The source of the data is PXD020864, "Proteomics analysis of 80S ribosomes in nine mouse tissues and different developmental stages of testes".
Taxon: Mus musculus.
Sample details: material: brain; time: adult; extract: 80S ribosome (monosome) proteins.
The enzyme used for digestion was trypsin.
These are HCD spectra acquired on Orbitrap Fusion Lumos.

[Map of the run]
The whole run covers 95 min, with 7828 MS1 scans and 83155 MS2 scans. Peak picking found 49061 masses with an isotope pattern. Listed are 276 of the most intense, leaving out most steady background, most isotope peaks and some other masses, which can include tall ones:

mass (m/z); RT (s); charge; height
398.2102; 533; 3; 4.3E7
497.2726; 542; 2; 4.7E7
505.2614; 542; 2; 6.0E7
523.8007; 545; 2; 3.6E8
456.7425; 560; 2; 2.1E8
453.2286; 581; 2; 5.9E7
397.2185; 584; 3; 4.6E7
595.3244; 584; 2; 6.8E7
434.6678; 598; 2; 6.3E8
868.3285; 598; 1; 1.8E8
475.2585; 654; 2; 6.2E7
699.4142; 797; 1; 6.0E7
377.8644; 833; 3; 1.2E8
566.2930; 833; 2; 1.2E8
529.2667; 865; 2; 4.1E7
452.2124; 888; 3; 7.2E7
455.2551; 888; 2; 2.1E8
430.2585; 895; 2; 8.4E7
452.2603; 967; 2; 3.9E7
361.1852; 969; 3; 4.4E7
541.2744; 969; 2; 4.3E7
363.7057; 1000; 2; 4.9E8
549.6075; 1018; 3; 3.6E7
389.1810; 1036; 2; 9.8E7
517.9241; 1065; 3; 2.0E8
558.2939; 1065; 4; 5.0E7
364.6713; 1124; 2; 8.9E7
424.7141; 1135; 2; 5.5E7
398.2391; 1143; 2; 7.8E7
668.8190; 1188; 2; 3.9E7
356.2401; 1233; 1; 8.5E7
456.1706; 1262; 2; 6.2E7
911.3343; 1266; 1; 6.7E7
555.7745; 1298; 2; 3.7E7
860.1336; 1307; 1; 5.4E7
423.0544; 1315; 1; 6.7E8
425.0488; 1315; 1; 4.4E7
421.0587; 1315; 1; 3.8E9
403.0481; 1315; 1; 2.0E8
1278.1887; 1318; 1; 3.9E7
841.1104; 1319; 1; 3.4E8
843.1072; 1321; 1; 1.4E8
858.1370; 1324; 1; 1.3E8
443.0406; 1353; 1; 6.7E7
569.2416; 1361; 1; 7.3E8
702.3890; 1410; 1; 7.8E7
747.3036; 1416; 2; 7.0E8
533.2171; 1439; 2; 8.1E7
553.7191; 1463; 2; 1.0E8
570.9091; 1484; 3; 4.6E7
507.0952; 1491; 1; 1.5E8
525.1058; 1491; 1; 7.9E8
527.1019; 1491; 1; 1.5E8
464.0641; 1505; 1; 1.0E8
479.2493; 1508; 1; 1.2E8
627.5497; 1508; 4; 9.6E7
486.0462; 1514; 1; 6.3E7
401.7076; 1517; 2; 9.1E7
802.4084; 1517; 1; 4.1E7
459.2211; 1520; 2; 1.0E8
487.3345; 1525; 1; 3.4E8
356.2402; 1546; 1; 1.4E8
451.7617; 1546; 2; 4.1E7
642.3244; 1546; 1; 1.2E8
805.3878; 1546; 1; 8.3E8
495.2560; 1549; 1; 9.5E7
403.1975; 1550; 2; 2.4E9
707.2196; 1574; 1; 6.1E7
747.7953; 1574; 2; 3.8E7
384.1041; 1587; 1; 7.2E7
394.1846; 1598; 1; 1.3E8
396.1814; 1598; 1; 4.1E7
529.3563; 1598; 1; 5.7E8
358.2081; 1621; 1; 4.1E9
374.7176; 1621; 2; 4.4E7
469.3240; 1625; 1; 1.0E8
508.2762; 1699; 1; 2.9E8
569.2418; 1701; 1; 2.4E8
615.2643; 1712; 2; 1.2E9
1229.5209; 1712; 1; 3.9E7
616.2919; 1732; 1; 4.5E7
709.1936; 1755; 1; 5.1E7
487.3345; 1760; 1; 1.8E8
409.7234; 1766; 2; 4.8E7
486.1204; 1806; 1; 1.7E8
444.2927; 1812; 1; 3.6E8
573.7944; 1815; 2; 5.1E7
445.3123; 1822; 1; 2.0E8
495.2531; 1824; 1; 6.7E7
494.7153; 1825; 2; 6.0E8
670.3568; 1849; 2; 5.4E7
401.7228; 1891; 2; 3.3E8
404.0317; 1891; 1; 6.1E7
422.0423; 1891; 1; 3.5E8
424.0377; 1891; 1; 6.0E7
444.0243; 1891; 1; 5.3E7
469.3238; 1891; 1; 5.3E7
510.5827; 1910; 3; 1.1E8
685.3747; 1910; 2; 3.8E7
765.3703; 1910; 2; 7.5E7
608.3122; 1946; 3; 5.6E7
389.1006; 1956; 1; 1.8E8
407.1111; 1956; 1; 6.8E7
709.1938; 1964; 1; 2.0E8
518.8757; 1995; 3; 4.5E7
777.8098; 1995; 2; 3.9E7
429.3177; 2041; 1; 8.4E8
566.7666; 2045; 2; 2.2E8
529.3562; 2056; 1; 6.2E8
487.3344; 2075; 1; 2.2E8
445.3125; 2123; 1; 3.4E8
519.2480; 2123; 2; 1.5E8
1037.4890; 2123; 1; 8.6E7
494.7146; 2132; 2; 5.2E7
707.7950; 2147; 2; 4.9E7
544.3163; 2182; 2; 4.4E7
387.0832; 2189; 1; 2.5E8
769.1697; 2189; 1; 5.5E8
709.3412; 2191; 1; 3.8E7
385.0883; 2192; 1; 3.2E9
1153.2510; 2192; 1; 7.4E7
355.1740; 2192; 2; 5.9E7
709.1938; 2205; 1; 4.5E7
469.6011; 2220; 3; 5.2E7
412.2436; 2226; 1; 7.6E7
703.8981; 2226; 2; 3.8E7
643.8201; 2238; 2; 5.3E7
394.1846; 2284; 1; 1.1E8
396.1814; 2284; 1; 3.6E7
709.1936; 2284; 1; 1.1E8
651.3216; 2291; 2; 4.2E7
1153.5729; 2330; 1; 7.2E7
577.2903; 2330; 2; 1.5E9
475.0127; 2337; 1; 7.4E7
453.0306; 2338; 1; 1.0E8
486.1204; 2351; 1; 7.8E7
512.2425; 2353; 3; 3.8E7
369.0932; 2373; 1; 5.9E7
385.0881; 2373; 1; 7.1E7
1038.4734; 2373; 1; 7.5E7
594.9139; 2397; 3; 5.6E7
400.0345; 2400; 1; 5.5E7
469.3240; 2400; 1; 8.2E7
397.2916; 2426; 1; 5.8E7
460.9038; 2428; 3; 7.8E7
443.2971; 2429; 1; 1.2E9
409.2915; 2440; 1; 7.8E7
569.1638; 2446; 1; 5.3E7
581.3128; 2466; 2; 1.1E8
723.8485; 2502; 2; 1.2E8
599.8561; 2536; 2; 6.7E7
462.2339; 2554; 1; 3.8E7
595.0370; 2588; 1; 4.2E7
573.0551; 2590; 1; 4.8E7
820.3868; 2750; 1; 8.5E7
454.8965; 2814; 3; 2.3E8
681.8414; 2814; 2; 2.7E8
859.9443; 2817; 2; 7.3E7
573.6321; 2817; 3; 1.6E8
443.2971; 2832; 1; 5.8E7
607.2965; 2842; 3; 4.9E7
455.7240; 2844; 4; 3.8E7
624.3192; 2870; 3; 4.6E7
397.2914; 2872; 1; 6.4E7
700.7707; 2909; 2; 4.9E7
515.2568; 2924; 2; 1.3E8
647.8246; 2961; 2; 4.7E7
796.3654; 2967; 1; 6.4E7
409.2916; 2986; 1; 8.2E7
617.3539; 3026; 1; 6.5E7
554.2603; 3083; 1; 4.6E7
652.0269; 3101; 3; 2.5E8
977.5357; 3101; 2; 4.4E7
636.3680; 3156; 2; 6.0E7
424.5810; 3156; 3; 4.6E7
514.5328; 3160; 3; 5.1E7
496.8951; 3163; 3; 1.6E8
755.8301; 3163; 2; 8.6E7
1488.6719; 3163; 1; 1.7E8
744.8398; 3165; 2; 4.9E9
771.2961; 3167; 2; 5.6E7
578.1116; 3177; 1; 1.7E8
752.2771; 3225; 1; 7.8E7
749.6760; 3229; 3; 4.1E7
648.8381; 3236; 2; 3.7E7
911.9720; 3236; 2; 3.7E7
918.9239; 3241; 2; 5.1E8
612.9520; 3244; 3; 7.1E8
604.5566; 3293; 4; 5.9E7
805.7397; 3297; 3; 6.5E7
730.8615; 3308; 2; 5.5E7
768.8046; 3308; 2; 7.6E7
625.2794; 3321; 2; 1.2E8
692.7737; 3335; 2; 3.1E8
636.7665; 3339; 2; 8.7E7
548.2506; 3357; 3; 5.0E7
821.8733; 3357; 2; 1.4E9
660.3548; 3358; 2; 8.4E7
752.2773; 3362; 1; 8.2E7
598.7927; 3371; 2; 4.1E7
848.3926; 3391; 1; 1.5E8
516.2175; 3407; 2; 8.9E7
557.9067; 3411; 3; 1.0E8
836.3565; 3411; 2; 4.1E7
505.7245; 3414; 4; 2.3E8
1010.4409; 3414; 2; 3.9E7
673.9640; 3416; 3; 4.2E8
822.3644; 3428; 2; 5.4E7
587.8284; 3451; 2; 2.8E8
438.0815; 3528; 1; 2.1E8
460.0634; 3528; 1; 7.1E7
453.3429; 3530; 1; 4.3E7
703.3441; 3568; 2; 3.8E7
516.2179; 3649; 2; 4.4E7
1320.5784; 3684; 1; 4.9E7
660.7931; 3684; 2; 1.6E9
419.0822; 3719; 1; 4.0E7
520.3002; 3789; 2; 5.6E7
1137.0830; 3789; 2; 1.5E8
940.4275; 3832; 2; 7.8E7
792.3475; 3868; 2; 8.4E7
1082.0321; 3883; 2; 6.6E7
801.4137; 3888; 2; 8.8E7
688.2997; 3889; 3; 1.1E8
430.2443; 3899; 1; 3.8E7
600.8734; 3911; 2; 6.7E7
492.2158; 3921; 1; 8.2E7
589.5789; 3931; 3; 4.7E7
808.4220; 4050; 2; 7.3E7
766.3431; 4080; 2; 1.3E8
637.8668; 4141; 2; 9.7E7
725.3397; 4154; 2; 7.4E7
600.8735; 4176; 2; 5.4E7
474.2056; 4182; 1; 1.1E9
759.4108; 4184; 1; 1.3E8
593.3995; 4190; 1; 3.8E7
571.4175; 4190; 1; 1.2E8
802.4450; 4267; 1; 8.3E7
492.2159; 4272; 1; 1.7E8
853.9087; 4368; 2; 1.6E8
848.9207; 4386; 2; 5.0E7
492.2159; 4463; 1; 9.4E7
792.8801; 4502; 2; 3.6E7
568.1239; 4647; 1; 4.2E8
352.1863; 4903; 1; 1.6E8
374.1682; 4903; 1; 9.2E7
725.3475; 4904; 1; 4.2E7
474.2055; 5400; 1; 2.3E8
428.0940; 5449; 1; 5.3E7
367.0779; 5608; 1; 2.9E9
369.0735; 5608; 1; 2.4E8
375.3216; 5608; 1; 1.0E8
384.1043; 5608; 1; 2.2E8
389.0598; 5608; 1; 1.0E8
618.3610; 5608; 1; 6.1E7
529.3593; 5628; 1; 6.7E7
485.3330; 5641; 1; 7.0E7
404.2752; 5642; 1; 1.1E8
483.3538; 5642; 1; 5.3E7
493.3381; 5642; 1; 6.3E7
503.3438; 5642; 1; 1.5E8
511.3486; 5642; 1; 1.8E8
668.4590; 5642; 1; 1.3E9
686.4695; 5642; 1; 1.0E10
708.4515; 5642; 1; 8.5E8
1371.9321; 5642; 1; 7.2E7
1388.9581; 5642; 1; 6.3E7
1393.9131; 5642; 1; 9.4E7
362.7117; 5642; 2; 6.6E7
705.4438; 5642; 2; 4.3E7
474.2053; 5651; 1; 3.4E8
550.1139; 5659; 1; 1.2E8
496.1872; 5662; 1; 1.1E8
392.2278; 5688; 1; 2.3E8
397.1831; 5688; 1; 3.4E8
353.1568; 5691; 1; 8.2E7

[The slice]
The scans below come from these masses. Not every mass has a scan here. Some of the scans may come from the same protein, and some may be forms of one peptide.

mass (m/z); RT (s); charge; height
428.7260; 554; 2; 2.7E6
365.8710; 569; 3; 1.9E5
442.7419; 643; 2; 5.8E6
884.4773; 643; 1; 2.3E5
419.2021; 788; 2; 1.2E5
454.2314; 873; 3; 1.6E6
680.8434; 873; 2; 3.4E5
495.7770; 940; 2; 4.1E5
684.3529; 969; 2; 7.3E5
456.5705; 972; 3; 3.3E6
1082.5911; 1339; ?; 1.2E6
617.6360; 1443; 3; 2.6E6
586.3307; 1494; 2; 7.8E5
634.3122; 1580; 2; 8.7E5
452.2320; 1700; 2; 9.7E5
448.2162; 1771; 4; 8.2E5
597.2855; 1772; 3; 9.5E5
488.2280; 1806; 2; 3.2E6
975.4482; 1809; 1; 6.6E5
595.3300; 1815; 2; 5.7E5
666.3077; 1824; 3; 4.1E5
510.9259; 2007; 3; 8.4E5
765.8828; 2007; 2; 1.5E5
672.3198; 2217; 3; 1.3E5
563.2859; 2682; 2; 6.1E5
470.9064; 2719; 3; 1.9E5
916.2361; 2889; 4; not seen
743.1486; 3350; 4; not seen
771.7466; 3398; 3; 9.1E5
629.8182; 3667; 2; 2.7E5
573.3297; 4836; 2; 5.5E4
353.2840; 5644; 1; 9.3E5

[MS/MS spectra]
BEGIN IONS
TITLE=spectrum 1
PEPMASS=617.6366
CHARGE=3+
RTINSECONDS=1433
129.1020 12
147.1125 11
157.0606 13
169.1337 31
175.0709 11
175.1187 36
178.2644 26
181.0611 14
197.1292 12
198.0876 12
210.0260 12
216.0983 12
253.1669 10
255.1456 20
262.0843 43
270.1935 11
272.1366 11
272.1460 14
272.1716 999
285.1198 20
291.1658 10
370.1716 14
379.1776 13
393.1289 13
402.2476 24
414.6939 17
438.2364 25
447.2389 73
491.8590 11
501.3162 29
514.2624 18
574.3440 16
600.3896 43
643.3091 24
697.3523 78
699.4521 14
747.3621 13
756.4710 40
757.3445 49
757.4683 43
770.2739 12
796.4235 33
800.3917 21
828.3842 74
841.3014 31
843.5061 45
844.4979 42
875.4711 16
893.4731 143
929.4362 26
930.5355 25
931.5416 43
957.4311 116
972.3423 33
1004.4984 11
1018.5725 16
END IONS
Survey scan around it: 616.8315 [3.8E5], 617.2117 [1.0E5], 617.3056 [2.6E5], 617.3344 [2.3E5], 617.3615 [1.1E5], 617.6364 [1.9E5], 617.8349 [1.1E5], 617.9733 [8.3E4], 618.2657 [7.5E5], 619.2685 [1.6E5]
Marked peaks: -
Likeliest peptide: no confident match
Seems to contain ions of: LREDENAEPVGTTYQK, charge 3, m/z 617.31; its peaks: y1 147.11, b2 270.19, y3 438.24, b4 514.26, b5 643.31, y6 697.35, b6 757.34, y7 796.42, b7 828.38, y8 893.47, b8 957.43

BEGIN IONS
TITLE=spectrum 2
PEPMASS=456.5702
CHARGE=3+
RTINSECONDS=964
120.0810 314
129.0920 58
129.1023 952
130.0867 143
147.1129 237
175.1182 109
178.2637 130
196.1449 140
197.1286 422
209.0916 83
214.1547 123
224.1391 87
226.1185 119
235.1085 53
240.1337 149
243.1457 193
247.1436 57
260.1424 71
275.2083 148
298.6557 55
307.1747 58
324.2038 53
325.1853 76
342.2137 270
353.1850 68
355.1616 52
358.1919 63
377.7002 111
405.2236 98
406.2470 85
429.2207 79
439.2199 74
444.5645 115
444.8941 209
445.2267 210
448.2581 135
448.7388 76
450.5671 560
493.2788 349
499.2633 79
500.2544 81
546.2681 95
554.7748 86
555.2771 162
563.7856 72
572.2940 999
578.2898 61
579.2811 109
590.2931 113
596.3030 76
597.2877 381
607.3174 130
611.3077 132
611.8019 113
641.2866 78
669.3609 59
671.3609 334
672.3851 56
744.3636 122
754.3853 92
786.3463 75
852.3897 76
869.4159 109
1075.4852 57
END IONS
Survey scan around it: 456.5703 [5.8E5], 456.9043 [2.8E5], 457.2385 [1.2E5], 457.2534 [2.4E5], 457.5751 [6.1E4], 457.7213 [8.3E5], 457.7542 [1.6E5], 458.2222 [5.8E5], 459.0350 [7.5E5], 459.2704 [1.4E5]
Marked peaks:
120.08: Imm-F
129.10: y1-H2O
130.09: y1-NH3
147.11: y1
214.15: a2
224.14: b2-H2O
247.14: y4²⁺
260.14: int. MK
275.21: y2
298.66: b5-H2O²⁺
353.19: b3-H2O
377.70: y6²⁺
406.25: y3
450.57: precursor-H2O³⁺
493.28: y4
499.26: y8²⁺
554.77: y9-H2O²⁺
555.28: y9-NH3²⁺
563.79: y9²⁺
590.29: y5-NH3
596.30: b5-H2O
597.29: b5-NH3
607.32: y5
611.31: b10²⁺
611.80: y10-NH3²⁺
744.36: b6-NH3
754.39: y6
852.39: y7-NH3
869.42: y7
1075.49: b9-H2O
Likeliest peptide: QLEKDFNSMKK 99%

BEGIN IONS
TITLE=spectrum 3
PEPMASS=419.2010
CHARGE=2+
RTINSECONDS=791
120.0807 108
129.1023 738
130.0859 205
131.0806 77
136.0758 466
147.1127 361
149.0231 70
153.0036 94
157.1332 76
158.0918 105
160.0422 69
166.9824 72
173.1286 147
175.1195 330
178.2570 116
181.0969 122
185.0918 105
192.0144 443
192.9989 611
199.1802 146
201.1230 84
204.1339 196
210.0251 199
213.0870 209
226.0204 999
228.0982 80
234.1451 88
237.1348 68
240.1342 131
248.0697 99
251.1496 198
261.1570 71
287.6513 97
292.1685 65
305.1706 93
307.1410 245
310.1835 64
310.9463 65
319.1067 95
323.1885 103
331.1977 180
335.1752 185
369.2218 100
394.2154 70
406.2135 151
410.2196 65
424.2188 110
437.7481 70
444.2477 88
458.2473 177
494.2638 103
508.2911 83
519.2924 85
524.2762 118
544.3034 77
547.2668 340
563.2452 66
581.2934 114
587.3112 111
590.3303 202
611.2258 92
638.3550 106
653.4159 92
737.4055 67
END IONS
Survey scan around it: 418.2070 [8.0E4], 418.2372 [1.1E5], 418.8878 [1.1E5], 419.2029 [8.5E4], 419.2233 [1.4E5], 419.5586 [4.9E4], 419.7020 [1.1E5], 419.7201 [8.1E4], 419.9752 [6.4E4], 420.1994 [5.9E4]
Marked peaks:
129.10: y1-H2O
130.09: y1-NH3
147.11: y1
248.07: b2
307.14: y2
319.11: b3
406.21: y3
519.29: y4
590.33: y5
Likeliest peptide: SC[Carbamidomethyl]ALVC[Carbamidomethyl]K 90%

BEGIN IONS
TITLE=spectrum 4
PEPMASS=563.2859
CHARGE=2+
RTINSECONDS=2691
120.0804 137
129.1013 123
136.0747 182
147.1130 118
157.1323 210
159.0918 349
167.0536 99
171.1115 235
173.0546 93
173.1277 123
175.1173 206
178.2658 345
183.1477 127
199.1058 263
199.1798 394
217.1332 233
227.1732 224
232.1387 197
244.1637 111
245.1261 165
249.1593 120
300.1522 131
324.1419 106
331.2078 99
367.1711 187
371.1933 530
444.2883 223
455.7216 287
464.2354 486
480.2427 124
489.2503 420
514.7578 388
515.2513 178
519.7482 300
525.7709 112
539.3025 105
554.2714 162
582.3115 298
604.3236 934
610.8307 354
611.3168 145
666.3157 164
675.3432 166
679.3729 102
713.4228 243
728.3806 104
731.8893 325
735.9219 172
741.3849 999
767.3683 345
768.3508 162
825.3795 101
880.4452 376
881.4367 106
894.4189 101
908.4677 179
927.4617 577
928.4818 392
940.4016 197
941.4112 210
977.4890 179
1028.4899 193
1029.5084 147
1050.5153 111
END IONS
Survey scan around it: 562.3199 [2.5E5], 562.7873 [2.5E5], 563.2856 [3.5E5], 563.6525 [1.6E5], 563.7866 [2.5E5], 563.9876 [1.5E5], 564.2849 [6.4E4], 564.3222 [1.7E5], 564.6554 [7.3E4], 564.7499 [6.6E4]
Marked peaks:
159.09: Imm-W
171.11: a2
175.12: y1
199.11: b2
232.14: y2
324.14: int. WH
331.21: y3
367.17: b3-H2O
371.19: y6²⁺
444.29: y4
455.72: y7-NH3²⁺
464.24: y7²⁺
514.76: y8²⁺
554.27: precursor-H2O²⁺
604.32: y5
741.38: y6
894.42: b7
927.46: y7
1028.49: y8
Likeliest peptide: PTWHC[Carbamidomethyl]IVGR 99%

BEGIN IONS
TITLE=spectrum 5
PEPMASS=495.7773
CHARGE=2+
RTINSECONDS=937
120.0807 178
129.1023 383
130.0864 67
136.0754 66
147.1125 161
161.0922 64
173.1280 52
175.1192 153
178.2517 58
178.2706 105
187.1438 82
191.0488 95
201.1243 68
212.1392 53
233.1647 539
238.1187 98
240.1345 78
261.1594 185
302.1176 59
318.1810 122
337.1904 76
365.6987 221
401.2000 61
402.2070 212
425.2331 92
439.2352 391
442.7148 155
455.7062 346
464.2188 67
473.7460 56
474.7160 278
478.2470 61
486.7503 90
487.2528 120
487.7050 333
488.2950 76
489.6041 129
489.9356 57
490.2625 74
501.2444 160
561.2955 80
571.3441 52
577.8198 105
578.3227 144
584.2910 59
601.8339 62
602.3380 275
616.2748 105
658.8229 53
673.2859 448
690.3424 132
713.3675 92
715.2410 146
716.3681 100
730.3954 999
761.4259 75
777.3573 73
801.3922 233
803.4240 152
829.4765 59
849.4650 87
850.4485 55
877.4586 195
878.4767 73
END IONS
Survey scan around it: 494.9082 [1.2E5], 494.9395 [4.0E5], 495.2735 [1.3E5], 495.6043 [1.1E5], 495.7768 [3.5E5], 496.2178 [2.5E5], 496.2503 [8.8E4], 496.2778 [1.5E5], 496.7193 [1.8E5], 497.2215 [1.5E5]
Marked peaks:
120.08: Imm-F
129.10: y1-H2O
130.09: y1-NH3
147.11: y1
233.16: a2
261.16: b2
318.18: b3
337.19: y6²⁺
365.70: y7²⁺
439.24: y8²⁺
488.30: y4
602.34: y5
713.37: y7-NH3
730.40: y7
877.46: y8
Likeliest peptide: LFGANANRK 99%

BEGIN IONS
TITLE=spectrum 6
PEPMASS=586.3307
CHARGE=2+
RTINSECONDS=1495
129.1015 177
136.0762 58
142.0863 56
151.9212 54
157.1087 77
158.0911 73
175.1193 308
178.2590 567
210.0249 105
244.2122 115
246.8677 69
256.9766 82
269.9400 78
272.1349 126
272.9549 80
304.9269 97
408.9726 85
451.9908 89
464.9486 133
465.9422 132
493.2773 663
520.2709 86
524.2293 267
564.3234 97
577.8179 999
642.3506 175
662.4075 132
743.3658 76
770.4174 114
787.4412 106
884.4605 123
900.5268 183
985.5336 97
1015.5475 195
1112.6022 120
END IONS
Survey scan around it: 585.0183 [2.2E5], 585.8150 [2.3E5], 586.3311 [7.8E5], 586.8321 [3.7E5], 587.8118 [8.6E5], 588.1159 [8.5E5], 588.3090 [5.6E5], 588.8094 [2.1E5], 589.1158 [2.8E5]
Marked peaks:
157.11: y1-H2O
158.09: y1-NH3
175.12: y1
272.13: b2
577.82: precursor-NH3²⁺
642.35: b6
770.42: b7
787.44: y7
884.46: b8
900.53: y8
1015.55: y9
Likeliest peptide: RDLTGVQNLR 99%

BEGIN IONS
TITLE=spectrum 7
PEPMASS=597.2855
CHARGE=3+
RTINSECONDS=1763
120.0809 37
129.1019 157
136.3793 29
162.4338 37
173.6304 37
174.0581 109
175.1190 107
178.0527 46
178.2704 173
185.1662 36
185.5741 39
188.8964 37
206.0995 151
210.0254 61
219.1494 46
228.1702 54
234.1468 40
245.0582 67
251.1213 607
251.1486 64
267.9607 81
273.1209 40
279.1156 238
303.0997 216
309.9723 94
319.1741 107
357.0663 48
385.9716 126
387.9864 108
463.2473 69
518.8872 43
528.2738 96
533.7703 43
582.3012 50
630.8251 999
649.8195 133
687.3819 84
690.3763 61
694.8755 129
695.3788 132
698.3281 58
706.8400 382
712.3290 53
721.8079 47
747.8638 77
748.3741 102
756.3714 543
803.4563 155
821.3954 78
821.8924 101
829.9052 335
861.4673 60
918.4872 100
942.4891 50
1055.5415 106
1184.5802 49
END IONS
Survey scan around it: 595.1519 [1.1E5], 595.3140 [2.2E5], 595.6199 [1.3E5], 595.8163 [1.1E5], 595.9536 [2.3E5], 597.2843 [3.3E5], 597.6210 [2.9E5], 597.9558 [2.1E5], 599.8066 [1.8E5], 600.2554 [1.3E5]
Marked peaks:
120.08: Imm-F
175.12: y1
251.12: a2
279.12: b2
463.25: y3
528.27: y8²⁺
649.82: y10²⁺
690.38: y5
698.33: y11-NH3²⁺
706.84: y11²⁺
747.86: y12-NH3²⁺
756.37: y12²⁺
803.46: y6
821.40: y13-NH3²⁺
821.89: y13-NH3²⁺ iso1
829.91: y13²⁺
918.49: y7
1055.54: y8
1184.58: y9
Likeliest peptide: MFVNNEHDLQVC[Carbamidomethyl]KR 99%

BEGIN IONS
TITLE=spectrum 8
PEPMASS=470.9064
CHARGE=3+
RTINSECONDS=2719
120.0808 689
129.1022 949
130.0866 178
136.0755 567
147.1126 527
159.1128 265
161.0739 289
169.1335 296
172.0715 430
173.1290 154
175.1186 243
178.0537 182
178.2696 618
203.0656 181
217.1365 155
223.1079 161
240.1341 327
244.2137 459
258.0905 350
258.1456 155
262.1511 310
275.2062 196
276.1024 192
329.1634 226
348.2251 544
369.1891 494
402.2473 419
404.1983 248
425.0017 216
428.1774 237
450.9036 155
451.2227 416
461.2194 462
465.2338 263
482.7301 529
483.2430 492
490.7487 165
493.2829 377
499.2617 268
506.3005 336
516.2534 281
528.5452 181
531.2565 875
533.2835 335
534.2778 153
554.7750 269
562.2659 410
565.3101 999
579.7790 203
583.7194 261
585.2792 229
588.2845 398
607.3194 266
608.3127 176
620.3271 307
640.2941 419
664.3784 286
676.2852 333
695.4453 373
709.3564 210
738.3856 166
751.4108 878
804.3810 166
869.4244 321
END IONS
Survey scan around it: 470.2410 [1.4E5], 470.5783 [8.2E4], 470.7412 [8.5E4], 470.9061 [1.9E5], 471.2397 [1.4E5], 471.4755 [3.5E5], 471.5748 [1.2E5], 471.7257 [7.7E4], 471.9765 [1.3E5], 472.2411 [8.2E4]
Against scan 2, this peptide measures about 43.01 Da heavier. The peaks in common include scan 2's y1, y2, y4, y5, y7 and y8²⁺.
Marked peaks:
120.08: Imm-F
129.10: y1-H2O
130.09: y1-NH3
147.11: y1
172.07: b1
275.21: y2
329.16: b5²⁺
369.19: y6-NH3²⁺
461.22: int. NSMK
465.23: precursor-NH3³⁺
490.75: y8-NH3²⁺
493.28: y4
499.26: y8²⁺
554.78: y9-H2O²⁺
607.32: y5
620.33: y10²⁺
640.29: b5-NH3
804.38: b6
869.42: y7
Likeliest peptide: [Carbamyl]-QLEKDFNSMKK 85%

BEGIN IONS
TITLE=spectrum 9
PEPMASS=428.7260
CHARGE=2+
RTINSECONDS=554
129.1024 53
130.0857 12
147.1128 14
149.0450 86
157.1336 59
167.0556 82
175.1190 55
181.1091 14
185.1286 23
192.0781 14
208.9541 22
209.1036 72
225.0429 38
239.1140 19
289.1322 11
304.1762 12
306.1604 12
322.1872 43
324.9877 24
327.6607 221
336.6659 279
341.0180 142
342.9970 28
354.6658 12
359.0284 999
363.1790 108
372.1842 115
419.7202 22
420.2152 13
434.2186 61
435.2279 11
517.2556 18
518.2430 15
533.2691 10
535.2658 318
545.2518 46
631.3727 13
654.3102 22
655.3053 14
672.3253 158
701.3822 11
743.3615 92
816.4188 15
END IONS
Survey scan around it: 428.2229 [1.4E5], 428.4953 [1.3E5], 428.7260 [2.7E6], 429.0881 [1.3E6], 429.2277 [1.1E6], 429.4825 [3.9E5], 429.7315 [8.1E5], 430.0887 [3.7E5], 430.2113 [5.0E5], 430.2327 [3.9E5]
Marked peaks:
157.13: a2
175.12: y1
181.11: int. AH-CO
185.13: b2
209.10: int. AH
239.11: int. HT
289.13: y2-NH3
304.18: b3-H2O
306.16: y2
322.19: b3
327.66: y5-H2O²⁺
336.67: y5²⁺
363.18: y6-H2O²⁺
372.18: y6²⁺
419.72: precursor-H2O²⁺
420.22: precursor-NH3²⁺
434.22: y3
517.26: y4-H2O
518.24: y4-NH3
535.27: y4
654.31: y5-H2O
672.33: y5
743.36: y6
Likeliest peptide: IAHTQMR 99%

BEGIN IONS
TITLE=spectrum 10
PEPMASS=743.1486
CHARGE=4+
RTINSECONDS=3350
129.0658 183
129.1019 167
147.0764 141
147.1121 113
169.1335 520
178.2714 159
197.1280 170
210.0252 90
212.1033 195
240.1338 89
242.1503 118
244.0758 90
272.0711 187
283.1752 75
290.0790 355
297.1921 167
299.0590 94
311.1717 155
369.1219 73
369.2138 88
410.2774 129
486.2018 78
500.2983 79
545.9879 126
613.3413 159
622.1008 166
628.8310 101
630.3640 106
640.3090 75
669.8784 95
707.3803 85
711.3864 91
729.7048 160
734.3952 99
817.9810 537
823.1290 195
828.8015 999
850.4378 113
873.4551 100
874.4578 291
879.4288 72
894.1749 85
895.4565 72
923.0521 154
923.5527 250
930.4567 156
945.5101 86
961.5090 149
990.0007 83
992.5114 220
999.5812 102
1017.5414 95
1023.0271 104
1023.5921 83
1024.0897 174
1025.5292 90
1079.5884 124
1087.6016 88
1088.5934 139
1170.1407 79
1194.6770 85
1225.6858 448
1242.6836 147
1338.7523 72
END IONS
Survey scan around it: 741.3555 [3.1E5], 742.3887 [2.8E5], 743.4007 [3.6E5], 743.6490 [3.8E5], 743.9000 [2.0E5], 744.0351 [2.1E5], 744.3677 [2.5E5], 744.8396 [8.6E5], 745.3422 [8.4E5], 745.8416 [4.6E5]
Marked peaks:
129.10: y1-H2O
147.11: y1
242.15: int. AAV
272.07: b2-H2O
290.08: b2
297.19: int. PAK
311.17: int. VPN
369.12: b3-H2O
410.28: int. IPAK
486.20: b4
500.30: y10²⁺
613.34: y12²⁺
640.31: int. PNVQNS
669.88: y13²⁺
817.98: y16²⁺
828.80: y24³⁺
894.17: y26³⁺
923.05: y18²⁺
923.55: y18²⁺ iso1
999.58: y10
1023.59: y20²⁺
1024.09: y20²⁺ iso1
1025.53: b19-H2O²⁺
1087.60: y21²⁺
1225.69: y12
1242.68: y24²⁺
1338.75: y13
Likeliest peptide: EC[Carbamidomethyl]PVPNVQNSPIPAKLPEPVKASEAAVK 90%

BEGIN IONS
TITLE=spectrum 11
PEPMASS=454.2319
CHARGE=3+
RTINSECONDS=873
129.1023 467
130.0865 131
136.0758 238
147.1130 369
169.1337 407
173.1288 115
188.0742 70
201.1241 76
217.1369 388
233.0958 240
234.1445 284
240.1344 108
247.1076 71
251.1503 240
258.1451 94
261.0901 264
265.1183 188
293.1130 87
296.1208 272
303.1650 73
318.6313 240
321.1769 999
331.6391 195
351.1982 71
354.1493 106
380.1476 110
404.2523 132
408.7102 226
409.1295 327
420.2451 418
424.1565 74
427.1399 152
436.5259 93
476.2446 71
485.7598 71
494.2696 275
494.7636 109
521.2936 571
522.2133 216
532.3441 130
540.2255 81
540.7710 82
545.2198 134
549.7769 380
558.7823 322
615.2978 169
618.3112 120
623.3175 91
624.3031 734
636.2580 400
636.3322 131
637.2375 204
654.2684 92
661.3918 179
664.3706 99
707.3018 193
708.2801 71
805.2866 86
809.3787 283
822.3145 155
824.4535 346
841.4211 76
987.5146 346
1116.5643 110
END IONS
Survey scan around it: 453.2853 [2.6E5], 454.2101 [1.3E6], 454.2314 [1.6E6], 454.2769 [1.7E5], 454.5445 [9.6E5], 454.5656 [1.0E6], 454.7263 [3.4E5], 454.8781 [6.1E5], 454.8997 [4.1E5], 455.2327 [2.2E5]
Marked peaks:
129.10: y1-H2O
130.09: y1-NH3
136.08: Imm-Y
147.11: y1
217.14: a2
258.15: y2-H2O
404.25: y3
424.16: int. MEY
494.27: y7²⁺
532.34: y4
549.78: y8-H2O²⁺
558.78: y8²⁺
615.30: y9-H2O²⁺
624.30: y9²⁺
661.39: y5
824.45: y6
987.51: y7
1116.56: y8
Likeliest peptide: IMEYYEKKEK 99%

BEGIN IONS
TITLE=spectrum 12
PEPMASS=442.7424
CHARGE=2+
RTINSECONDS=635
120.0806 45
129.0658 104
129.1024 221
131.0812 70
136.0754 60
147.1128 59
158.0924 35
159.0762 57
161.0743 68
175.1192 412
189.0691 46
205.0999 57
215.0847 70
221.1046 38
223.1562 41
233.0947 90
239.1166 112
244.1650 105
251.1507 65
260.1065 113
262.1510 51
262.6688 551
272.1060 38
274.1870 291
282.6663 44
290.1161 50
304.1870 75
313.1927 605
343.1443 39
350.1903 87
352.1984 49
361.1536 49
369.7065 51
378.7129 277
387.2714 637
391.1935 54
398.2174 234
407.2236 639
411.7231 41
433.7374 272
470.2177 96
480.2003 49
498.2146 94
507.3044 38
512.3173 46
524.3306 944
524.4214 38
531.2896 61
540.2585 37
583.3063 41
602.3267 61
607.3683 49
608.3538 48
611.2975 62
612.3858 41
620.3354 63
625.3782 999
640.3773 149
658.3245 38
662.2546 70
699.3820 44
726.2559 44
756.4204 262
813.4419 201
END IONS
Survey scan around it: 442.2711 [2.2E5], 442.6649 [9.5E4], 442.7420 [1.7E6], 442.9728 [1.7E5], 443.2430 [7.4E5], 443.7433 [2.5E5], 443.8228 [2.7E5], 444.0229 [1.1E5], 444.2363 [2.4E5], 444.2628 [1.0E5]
Marked peaks:
129.07: b2
158.09: y1-NH3
161.07: int. GM-CO
175.12: y1
189.07: int. GM
205.10: int. MT-CO
215.08: int. MT-H2O
223.16: int. HI-CO
233.09: int. MT
251.15: int. HI
260.11: b3
262.67: y4²⁺
272.11: int. GMT-H2O
274.19: y2
290.12: int. GMT
304.19: y5-H2O²⁺
313.19: y5²⁺
343.14: b4-H2O
352.20: int. THI
361.15: b4
369.71: y6-H2O²⁺
378.71: y6²⁺
387.27: y3
398.22: y7-H2O²⁺
407.22: y7²⁺
433.74: precursor-H2O²⁺
470.22: a5
480.20: b5-H2O
498.21: b5
507.30: y4-NH3
524.33: y4
583.31: a6
607.37: y5-H2O
608.35: y5-NH3
611.30: b6
625.38: y5
756.42: y6
813.44: y7
Likeliest peptide: AGMTHIVR 99%

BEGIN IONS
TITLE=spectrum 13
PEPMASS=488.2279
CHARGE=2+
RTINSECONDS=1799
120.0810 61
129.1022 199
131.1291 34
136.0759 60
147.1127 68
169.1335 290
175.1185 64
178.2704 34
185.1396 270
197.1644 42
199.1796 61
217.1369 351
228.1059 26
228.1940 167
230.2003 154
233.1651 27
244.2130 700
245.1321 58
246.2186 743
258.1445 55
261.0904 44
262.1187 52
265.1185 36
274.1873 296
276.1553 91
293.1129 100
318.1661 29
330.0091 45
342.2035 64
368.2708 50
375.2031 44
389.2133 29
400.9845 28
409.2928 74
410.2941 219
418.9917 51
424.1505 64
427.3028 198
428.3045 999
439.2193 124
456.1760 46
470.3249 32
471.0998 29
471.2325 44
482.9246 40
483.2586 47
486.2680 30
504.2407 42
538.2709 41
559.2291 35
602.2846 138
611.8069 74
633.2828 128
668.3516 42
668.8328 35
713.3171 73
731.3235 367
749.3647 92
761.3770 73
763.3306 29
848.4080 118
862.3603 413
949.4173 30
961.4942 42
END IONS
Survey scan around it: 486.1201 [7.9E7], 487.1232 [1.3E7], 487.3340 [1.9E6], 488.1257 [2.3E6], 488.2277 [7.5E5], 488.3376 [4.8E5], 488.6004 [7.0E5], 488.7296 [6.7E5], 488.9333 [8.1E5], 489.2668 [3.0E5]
Against scan 11, this peptide measures about 385.23 Da lighter. Recurring here: that scan's y1. Shifted by that mass: that scan's y5 to 276.16 (y2 here), y6 to 439.22 (y3 here), y7 to 602.28 (y4 here), y8 to 731.32 (y5 here).
Marked peaks:
129.10: y1-H2O
136.08: Imm-Y
147.11: y1
217.14: a2
245.13: b2
258.14: y2-H2O
276.16: y2
424.15: int. MEY
439.22: y3
456.18: int. EYY
602.28: y4
713.32: y5-H2O
731.32: y5
862.36: y6
Likeliest peptide: IMEYYEK 99%
Likely also present: KLFNLSKEDDVR, charge 3, m/z 488.60; its peaks: y1 175.12, y2 274.19, y3 389.21, y4 504.24, y5 633.28, y6 761.38, y7 848.41, y8 961.49

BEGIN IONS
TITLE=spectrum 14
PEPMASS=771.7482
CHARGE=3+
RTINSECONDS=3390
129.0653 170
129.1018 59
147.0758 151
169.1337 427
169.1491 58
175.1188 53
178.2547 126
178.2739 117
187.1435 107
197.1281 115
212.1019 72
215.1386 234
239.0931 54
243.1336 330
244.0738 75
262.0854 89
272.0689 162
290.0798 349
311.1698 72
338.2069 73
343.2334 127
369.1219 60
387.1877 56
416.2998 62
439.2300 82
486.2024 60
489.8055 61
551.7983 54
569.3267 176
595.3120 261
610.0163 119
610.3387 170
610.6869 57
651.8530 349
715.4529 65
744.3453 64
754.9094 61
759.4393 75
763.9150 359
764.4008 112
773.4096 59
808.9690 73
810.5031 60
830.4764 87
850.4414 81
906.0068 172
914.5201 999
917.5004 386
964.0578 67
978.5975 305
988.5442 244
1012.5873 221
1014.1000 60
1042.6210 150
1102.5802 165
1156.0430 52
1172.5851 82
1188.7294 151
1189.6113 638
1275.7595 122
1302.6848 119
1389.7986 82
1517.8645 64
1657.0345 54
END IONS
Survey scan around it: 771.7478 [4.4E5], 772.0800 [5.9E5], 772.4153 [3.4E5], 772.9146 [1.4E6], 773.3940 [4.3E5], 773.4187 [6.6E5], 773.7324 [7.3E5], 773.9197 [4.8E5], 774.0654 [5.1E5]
Against scan 10, the neutral mass is about 656.34 Da lighter. The peaks in common include that scan's b2 and b4. Moved by the same mass, divided by the ion's charge: scan 10's y10 to 343.23 (y3 here), y16²⁺ to 489.81 (y9²⁺ here), y21²⁺ to 759.44 (y14²⁺ here), y24²⁺ to 914.52 (y17²⁺ here).
Marked peaks:
129.10: y1-H2O
262.09: a2
272.07: b2-H2O
290.08: b2
311.17: int. VPN
343.23: y3
369.12: b3-H2O
439.23: int. PNVQ
486.20: b4
489.81: y9²⁺
569.33: y5
759.44: y14²⁺
808.97: y15²⁺
810.50: y7
906.01: y17-NH3²⁺
914.52: y17²⁺
964.06: y18²⁺
978.60: y9
1012.59: y19²⁺
1188.73: y11
1275.76: y12
1389.80: y13
1517.86: y14
Likeliest peptide: EC[Carbamidomethyl]PVPNVQNSPIPAKLPEPVK 99%

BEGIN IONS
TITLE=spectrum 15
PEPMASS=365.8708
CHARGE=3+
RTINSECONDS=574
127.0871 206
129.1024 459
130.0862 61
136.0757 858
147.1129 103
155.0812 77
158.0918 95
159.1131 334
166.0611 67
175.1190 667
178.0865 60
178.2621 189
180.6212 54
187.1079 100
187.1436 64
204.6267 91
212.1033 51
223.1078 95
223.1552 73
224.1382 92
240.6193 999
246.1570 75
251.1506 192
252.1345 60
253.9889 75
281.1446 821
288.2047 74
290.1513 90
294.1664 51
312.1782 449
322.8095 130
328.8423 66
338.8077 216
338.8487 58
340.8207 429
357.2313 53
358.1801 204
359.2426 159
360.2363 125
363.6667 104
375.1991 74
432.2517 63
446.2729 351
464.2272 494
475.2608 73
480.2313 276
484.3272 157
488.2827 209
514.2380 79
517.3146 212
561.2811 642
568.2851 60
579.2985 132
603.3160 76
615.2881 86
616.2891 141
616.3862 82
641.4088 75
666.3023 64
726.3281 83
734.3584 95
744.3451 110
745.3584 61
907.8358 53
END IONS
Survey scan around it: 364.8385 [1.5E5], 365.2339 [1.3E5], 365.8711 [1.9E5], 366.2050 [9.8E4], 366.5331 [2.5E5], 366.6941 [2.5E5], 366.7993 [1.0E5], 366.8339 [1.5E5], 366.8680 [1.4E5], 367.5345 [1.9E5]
Marked peaks:
158.09: y1-NH3
175.12: y1
240.62: b4²⁺
281.14: b5-H2O²⁺
288.20: y2
290.15: b5²⁺
294.17: b2
359.24: y3
446.27: y4
480.23: b4
517.31: y5
561.28: b5-H2O
579.30: b5
616.39: y6
Likeliest peptide: HRADVASALR 99%

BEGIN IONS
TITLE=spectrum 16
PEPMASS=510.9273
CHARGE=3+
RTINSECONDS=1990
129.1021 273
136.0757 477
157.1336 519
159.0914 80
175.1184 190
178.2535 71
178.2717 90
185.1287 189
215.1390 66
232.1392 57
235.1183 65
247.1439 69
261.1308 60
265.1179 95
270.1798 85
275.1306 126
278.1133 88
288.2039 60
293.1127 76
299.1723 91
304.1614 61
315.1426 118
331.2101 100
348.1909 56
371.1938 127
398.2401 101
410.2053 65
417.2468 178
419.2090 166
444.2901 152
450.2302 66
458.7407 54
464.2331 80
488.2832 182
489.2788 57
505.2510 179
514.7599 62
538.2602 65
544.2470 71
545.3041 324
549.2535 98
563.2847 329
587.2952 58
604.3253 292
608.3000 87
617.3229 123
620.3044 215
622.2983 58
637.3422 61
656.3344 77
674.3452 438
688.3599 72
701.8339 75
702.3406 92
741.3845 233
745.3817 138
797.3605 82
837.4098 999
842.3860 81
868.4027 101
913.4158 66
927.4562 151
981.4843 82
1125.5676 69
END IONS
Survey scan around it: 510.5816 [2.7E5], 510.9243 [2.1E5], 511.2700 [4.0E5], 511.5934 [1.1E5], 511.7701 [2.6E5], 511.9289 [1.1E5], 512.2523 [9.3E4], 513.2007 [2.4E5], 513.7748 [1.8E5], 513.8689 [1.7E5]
Relative to scan 4, the neutral mass is about 405.20 Da heavier. The peaks in common include that scan's y1, y2, y3, y4, y5, y6, y6²⁺ and y8²⁺.
Marked peaks:
136.08: Imm-Y
159.09: Imm-W
175.12: y1
232.14: y2
270.18: int. IVG
331.21: y3
371.19: y6²⁺
444.29: y4
464.23: b7²⁺
505.25: precursor-NH3³⁺
514.76: y8²⁺
544.25: b8²⁺
563.28: y9²⁺
587.30: y5-NH3
604.33: y5
620.30: y10²⁺
701.83: y11²⁺
702.34: y11²⁺ iso1
741.38: y6
927.46: b7
1125.57: y9
Likeliest peptide: KYNPTWHC[Carbamidomethyl]IVGR 99%
Likely also present: ALYEQEIR, charge 2, m/z 511.27; its peaks: b2 185.13, y2 288.20, b3 348.19, y3 417.25, y4 545.30, y5 674.35, y6 837.41

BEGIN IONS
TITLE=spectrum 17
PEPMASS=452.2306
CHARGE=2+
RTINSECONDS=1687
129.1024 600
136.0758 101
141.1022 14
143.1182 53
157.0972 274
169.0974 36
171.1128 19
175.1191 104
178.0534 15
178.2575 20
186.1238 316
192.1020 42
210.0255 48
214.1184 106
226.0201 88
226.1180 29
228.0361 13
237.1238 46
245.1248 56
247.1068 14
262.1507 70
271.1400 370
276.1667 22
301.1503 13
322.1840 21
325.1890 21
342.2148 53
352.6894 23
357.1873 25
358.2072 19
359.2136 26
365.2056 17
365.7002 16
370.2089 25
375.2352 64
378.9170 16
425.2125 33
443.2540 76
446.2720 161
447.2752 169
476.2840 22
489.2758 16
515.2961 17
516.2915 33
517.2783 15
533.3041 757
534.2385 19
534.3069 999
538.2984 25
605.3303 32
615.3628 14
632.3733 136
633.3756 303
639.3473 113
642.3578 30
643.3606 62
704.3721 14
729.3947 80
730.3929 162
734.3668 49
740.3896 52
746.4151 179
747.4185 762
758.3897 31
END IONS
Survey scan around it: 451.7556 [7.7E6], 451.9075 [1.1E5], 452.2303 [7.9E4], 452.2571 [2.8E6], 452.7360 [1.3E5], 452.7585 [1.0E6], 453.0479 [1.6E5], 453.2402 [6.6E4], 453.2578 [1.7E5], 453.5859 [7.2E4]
Marked peaks:
136.08: Imm-Y
175.12: y1
237.12: a2
245.12: y2-NH3
247.11: b2-H2O
262.15: y2
358.21: y3-NH3
375.24: y3
538.30: y4
639.35: y5
Likeliest peptide: TYTYISR 45% / YTTLSYR 35%
The fragments do not clearly separate these candidates.
Likely also present: GVNVSALSR, charge 2, m/z 451.76; its peaks: b2 157.10, b3 271.14, b4 370.21, y4 446.27, y5 533.30, y6 632.37, y7 746.42

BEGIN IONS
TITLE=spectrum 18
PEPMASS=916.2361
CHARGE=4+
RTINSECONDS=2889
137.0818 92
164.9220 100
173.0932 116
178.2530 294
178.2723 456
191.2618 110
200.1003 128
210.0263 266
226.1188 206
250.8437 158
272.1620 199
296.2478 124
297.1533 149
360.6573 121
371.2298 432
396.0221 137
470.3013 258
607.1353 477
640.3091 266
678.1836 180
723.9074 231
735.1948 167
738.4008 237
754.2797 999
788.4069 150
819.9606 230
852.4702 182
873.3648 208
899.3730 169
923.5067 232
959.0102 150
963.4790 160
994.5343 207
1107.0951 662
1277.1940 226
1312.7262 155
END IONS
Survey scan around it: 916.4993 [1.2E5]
Marked peaks:
173.09: b2
272.16: b3
371.23: b4
470.30: b5
640.31: int. PQSQAQ
723.91: y13²⁺
738.40: y21³⁺
852.47: y15²⁺
923.51: y17²⁺
959.01: y18²⁺
994.53: y19²⁺
1107.10: y21²⁺
1277.19: y25²⁺
Likeliest peptide: TAVVVPQSQAQPATAPQAAAAQEPGQIQAPVRQQPK 90%

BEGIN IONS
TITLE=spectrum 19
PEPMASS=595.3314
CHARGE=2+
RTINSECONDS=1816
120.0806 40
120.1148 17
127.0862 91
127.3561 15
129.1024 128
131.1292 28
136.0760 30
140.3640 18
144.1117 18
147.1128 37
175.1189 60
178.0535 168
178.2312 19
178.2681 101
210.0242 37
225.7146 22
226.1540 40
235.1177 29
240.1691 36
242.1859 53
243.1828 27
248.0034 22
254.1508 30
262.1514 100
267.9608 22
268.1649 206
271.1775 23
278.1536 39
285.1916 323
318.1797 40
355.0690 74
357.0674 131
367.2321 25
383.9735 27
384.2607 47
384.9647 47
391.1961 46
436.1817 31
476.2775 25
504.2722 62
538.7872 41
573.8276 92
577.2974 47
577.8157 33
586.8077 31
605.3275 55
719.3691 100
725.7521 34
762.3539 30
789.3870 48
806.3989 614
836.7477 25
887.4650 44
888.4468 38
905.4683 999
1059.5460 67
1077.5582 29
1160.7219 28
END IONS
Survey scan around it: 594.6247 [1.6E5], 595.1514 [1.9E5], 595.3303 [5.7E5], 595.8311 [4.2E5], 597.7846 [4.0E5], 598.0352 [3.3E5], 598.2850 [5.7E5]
Marked peaks:
175.12: y1
243.18: int. K[Carbamyl]V-CO
262.15: y2
268.16: b2-NH3
271.18: int. K[Carbamyl]V
285.19: b2
367.23: b3-NH3
384.26: b3
391.20: y3
504.27: y4
538.79: y9²⁺
605.33: y5
719.37: y6
806.40: y7
887.47: y8-H2O
888.45: y8-NH3
905.47: y8
1059.55: y9-NH3
Likeliest peptide: IK[Carbamyl]VSNTLESR 90%

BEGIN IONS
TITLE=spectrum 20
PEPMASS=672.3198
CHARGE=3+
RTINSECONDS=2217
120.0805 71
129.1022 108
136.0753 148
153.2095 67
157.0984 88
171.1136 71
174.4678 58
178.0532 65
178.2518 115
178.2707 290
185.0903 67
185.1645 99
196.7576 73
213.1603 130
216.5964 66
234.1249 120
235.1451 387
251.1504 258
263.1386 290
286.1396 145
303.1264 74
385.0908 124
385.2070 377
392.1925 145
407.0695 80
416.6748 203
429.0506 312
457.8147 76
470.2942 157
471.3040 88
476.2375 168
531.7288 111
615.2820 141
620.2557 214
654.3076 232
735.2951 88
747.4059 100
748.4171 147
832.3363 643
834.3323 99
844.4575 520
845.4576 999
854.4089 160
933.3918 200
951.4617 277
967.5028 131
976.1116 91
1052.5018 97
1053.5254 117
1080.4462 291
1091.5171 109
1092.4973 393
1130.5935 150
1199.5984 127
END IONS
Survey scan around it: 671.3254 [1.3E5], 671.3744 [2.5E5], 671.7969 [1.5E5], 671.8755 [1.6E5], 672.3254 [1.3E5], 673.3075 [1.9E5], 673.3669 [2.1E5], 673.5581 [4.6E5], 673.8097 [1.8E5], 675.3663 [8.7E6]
Marked peaks:
120.08: Imm-F
157.10: a2
185.09: b2
286.14: b3
392.19: y6²⁺
476.24: y8²⁺
854.41: y7
951.46: y8
1052.50: y9
1199.60: y10
Likeliest peptide: SPTNSSEIFTPAHEENVR 90%

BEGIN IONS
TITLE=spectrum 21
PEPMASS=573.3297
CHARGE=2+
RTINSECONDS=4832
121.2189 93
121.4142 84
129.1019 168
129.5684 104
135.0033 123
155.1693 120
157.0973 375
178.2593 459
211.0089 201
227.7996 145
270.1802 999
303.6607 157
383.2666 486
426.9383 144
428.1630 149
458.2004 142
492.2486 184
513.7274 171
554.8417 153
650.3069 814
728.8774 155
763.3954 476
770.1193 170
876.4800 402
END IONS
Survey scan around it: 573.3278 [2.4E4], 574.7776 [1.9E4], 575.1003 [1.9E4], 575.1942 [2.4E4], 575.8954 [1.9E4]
Marked peaks:
129.10: a1
157.10: b1
270.18: b2
383.27: b3
492.25: y5
650.31: y7
763.40: y8
876.48: y9
Likeliest peptide: [Carbamyl]-LLLLGTSNSGK 90%

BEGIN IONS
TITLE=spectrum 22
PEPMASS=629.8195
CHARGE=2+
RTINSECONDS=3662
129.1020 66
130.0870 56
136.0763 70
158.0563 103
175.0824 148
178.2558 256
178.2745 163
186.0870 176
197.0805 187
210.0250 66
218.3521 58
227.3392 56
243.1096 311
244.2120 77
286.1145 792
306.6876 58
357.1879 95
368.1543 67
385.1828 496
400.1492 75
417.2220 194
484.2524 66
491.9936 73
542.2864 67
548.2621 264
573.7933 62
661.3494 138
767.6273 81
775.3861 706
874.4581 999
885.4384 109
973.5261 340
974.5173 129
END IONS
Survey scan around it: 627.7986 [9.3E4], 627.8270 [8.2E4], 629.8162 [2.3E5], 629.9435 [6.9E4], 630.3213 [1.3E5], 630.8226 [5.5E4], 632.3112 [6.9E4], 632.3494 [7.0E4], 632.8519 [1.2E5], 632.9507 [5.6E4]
Marked peaks:
158.06: b2
186.09: int. GQ
243.11: int. NQ
286.11: b3
357.19: a4
368.15: b4-NH3
385.18: b4
417.22: y3
484.25: b5
548.26: y4
661.35: y5
775.39: y6
874.46: y7
973.53: y8
Likeliest peptide: [Carbamyl]-GGQVVNLMNQR 90%

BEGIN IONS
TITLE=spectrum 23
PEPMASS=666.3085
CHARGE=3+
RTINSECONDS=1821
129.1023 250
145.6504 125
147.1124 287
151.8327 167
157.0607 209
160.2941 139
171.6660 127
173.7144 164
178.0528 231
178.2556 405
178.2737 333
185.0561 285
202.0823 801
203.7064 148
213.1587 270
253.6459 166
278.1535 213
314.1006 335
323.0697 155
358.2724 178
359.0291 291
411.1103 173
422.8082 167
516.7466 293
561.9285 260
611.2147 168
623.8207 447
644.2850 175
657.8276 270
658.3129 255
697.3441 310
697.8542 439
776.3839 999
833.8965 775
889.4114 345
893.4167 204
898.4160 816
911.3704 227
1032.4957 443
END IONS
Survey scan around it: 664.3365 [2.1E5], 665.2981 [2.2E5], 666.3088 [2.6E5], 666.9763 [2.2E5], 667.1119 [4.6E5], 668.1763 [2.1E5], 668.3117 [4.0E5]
Marked peaks:
129.10: y1-H2O
147.11: y1
185.06: b2-NH3
202.08: b2
278.15: y2
314.10: b3-NH3
516.75: y8²⁺
623.82: y10²⁺
697.34: y11²⁺
776.38: y13²⁺
833.90: y14²⁺
889.41: y15-H2O²⁺
898.42: y15²⁺
1032.50: y8
Likeliest peptide: SNEDGTFTIC[Carbamidomethyl]HKTEVMK 99%

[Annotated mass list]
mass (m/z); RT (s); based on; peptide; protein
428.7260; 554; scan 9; IAHTQMR; Rpl3
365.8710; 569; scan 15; HRADVASALR; Atg9a
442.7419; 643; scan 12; AGMTHIVR; Rpl3
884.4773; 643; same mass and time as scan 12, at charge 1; AGMTHIVR; Rpl3
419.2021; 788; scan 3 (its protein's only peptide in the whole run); SC[Carbamidomethyl]ALVC[Carbamidomethyl]K; Fbxo45 (rests on one peptide)
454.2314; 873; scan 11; IMEYYEKKEK; Atp6v1e1
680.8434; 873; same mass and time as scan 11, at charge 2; IMEYYEKKEK; Atp6v1e1
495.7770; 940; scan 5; LFGANANRK; Atp6v1e1
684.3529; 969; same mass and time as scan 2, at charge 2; QLEKDFNSMKK; Rpl3
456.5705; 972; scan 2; QLEKDFNSMKK; Rpl3
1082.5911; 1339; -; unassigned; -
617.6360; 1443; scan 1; unassigned; -
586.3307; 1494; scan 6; RDLTGVQNLR; Sptan1
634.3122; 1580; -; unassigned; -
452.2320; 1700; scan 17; TYTYISR (only a guess); -
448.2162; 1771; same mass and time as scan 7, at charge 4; MFVNNEHDLQVC[Carbamidomethyl]KR; Aak1
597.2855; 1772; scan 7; MFVNNEHDLQVC[Carbamidomethyl]KR; Aak1
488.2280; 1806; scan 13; IMEYYEK; Atp6v1e1
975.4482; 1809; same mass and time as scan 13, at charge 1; IMEYYEK; Atp6v1e1
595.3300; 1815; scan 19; IK[Carbamyl]VSNTLESR; Atp6v1e1 (or a close relative)
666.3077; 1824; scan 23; SNEDGTFTIC[Carbamidomethyl]HKTEVMK; Cpne5
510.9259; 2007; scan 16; KYNPTWHC[Carbamidomethyl]IVGR; Dynll1 (or a close relative)
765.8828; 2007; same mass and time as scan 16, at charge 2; KYNPTWHC[Carbamidomethyl]IVGR; Dynll1 (or a close relative)
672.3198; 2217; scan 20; SPTNSSEIFTPAHEENVR; Mcrip1
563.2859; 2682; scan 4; PTWHC[Carbamidomethyl]IVGR; Dynll1 (or a close relative)
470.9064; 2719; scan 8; [Carbamyl]-QLEKDFNSMKK; Rpl3
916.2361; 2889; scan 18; TAVVVPQSQAQPATAPQAAAAQEPGQIQAPVRQQPK; Aak1
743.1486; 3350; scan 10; EC[Carbamidomethyl]PVPNVQNSPIPAKLPEPVKASEAAVK; Aak1
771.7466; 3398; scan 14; EC[Carbamidomethyl]PVPNVQNSPIPAKLPEPVK; Aak1
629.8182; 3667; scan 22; [Carbamyl]-GGQVVNLMNQR; Aak1
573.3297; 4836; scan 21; [Carbamyl]-LLLLGTSNSGK; Gnaz
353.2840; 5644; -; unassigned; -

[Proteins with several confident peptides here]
- Scans 2, 8, 9 and 12: 3 peptides of Large ribosomal subunit protein uL3 (Rpl3, P27659). These scans cover residues 51-58, 145-155 and 163-169 of its 403 residues.
- Scans 4 and 16: 2 peptides of Dynein light chain 1, cytoplasmic (Dynll1, P63168). These scans cover residues 49-60 of its 89 residues. Each could also come from a close relative.
- Scans 5, 11, 13 and 19: 4 peptides of V-type proton ATPase subunit E 1 (Atp6v1e1, P50518). These scans cover residues 53-62, 190-199 and 215-223 of its 226 residues. 1 of the peptides could also come from a close relative.
- Scans 7, 10, 14, 18 and 22: 5 peptides of AP2-associated protein kinase 1 (Aak1, Q3UHJ0). These scans cover residues 76-89, 131-141, 318-345 and 565-600 of its 959 residues.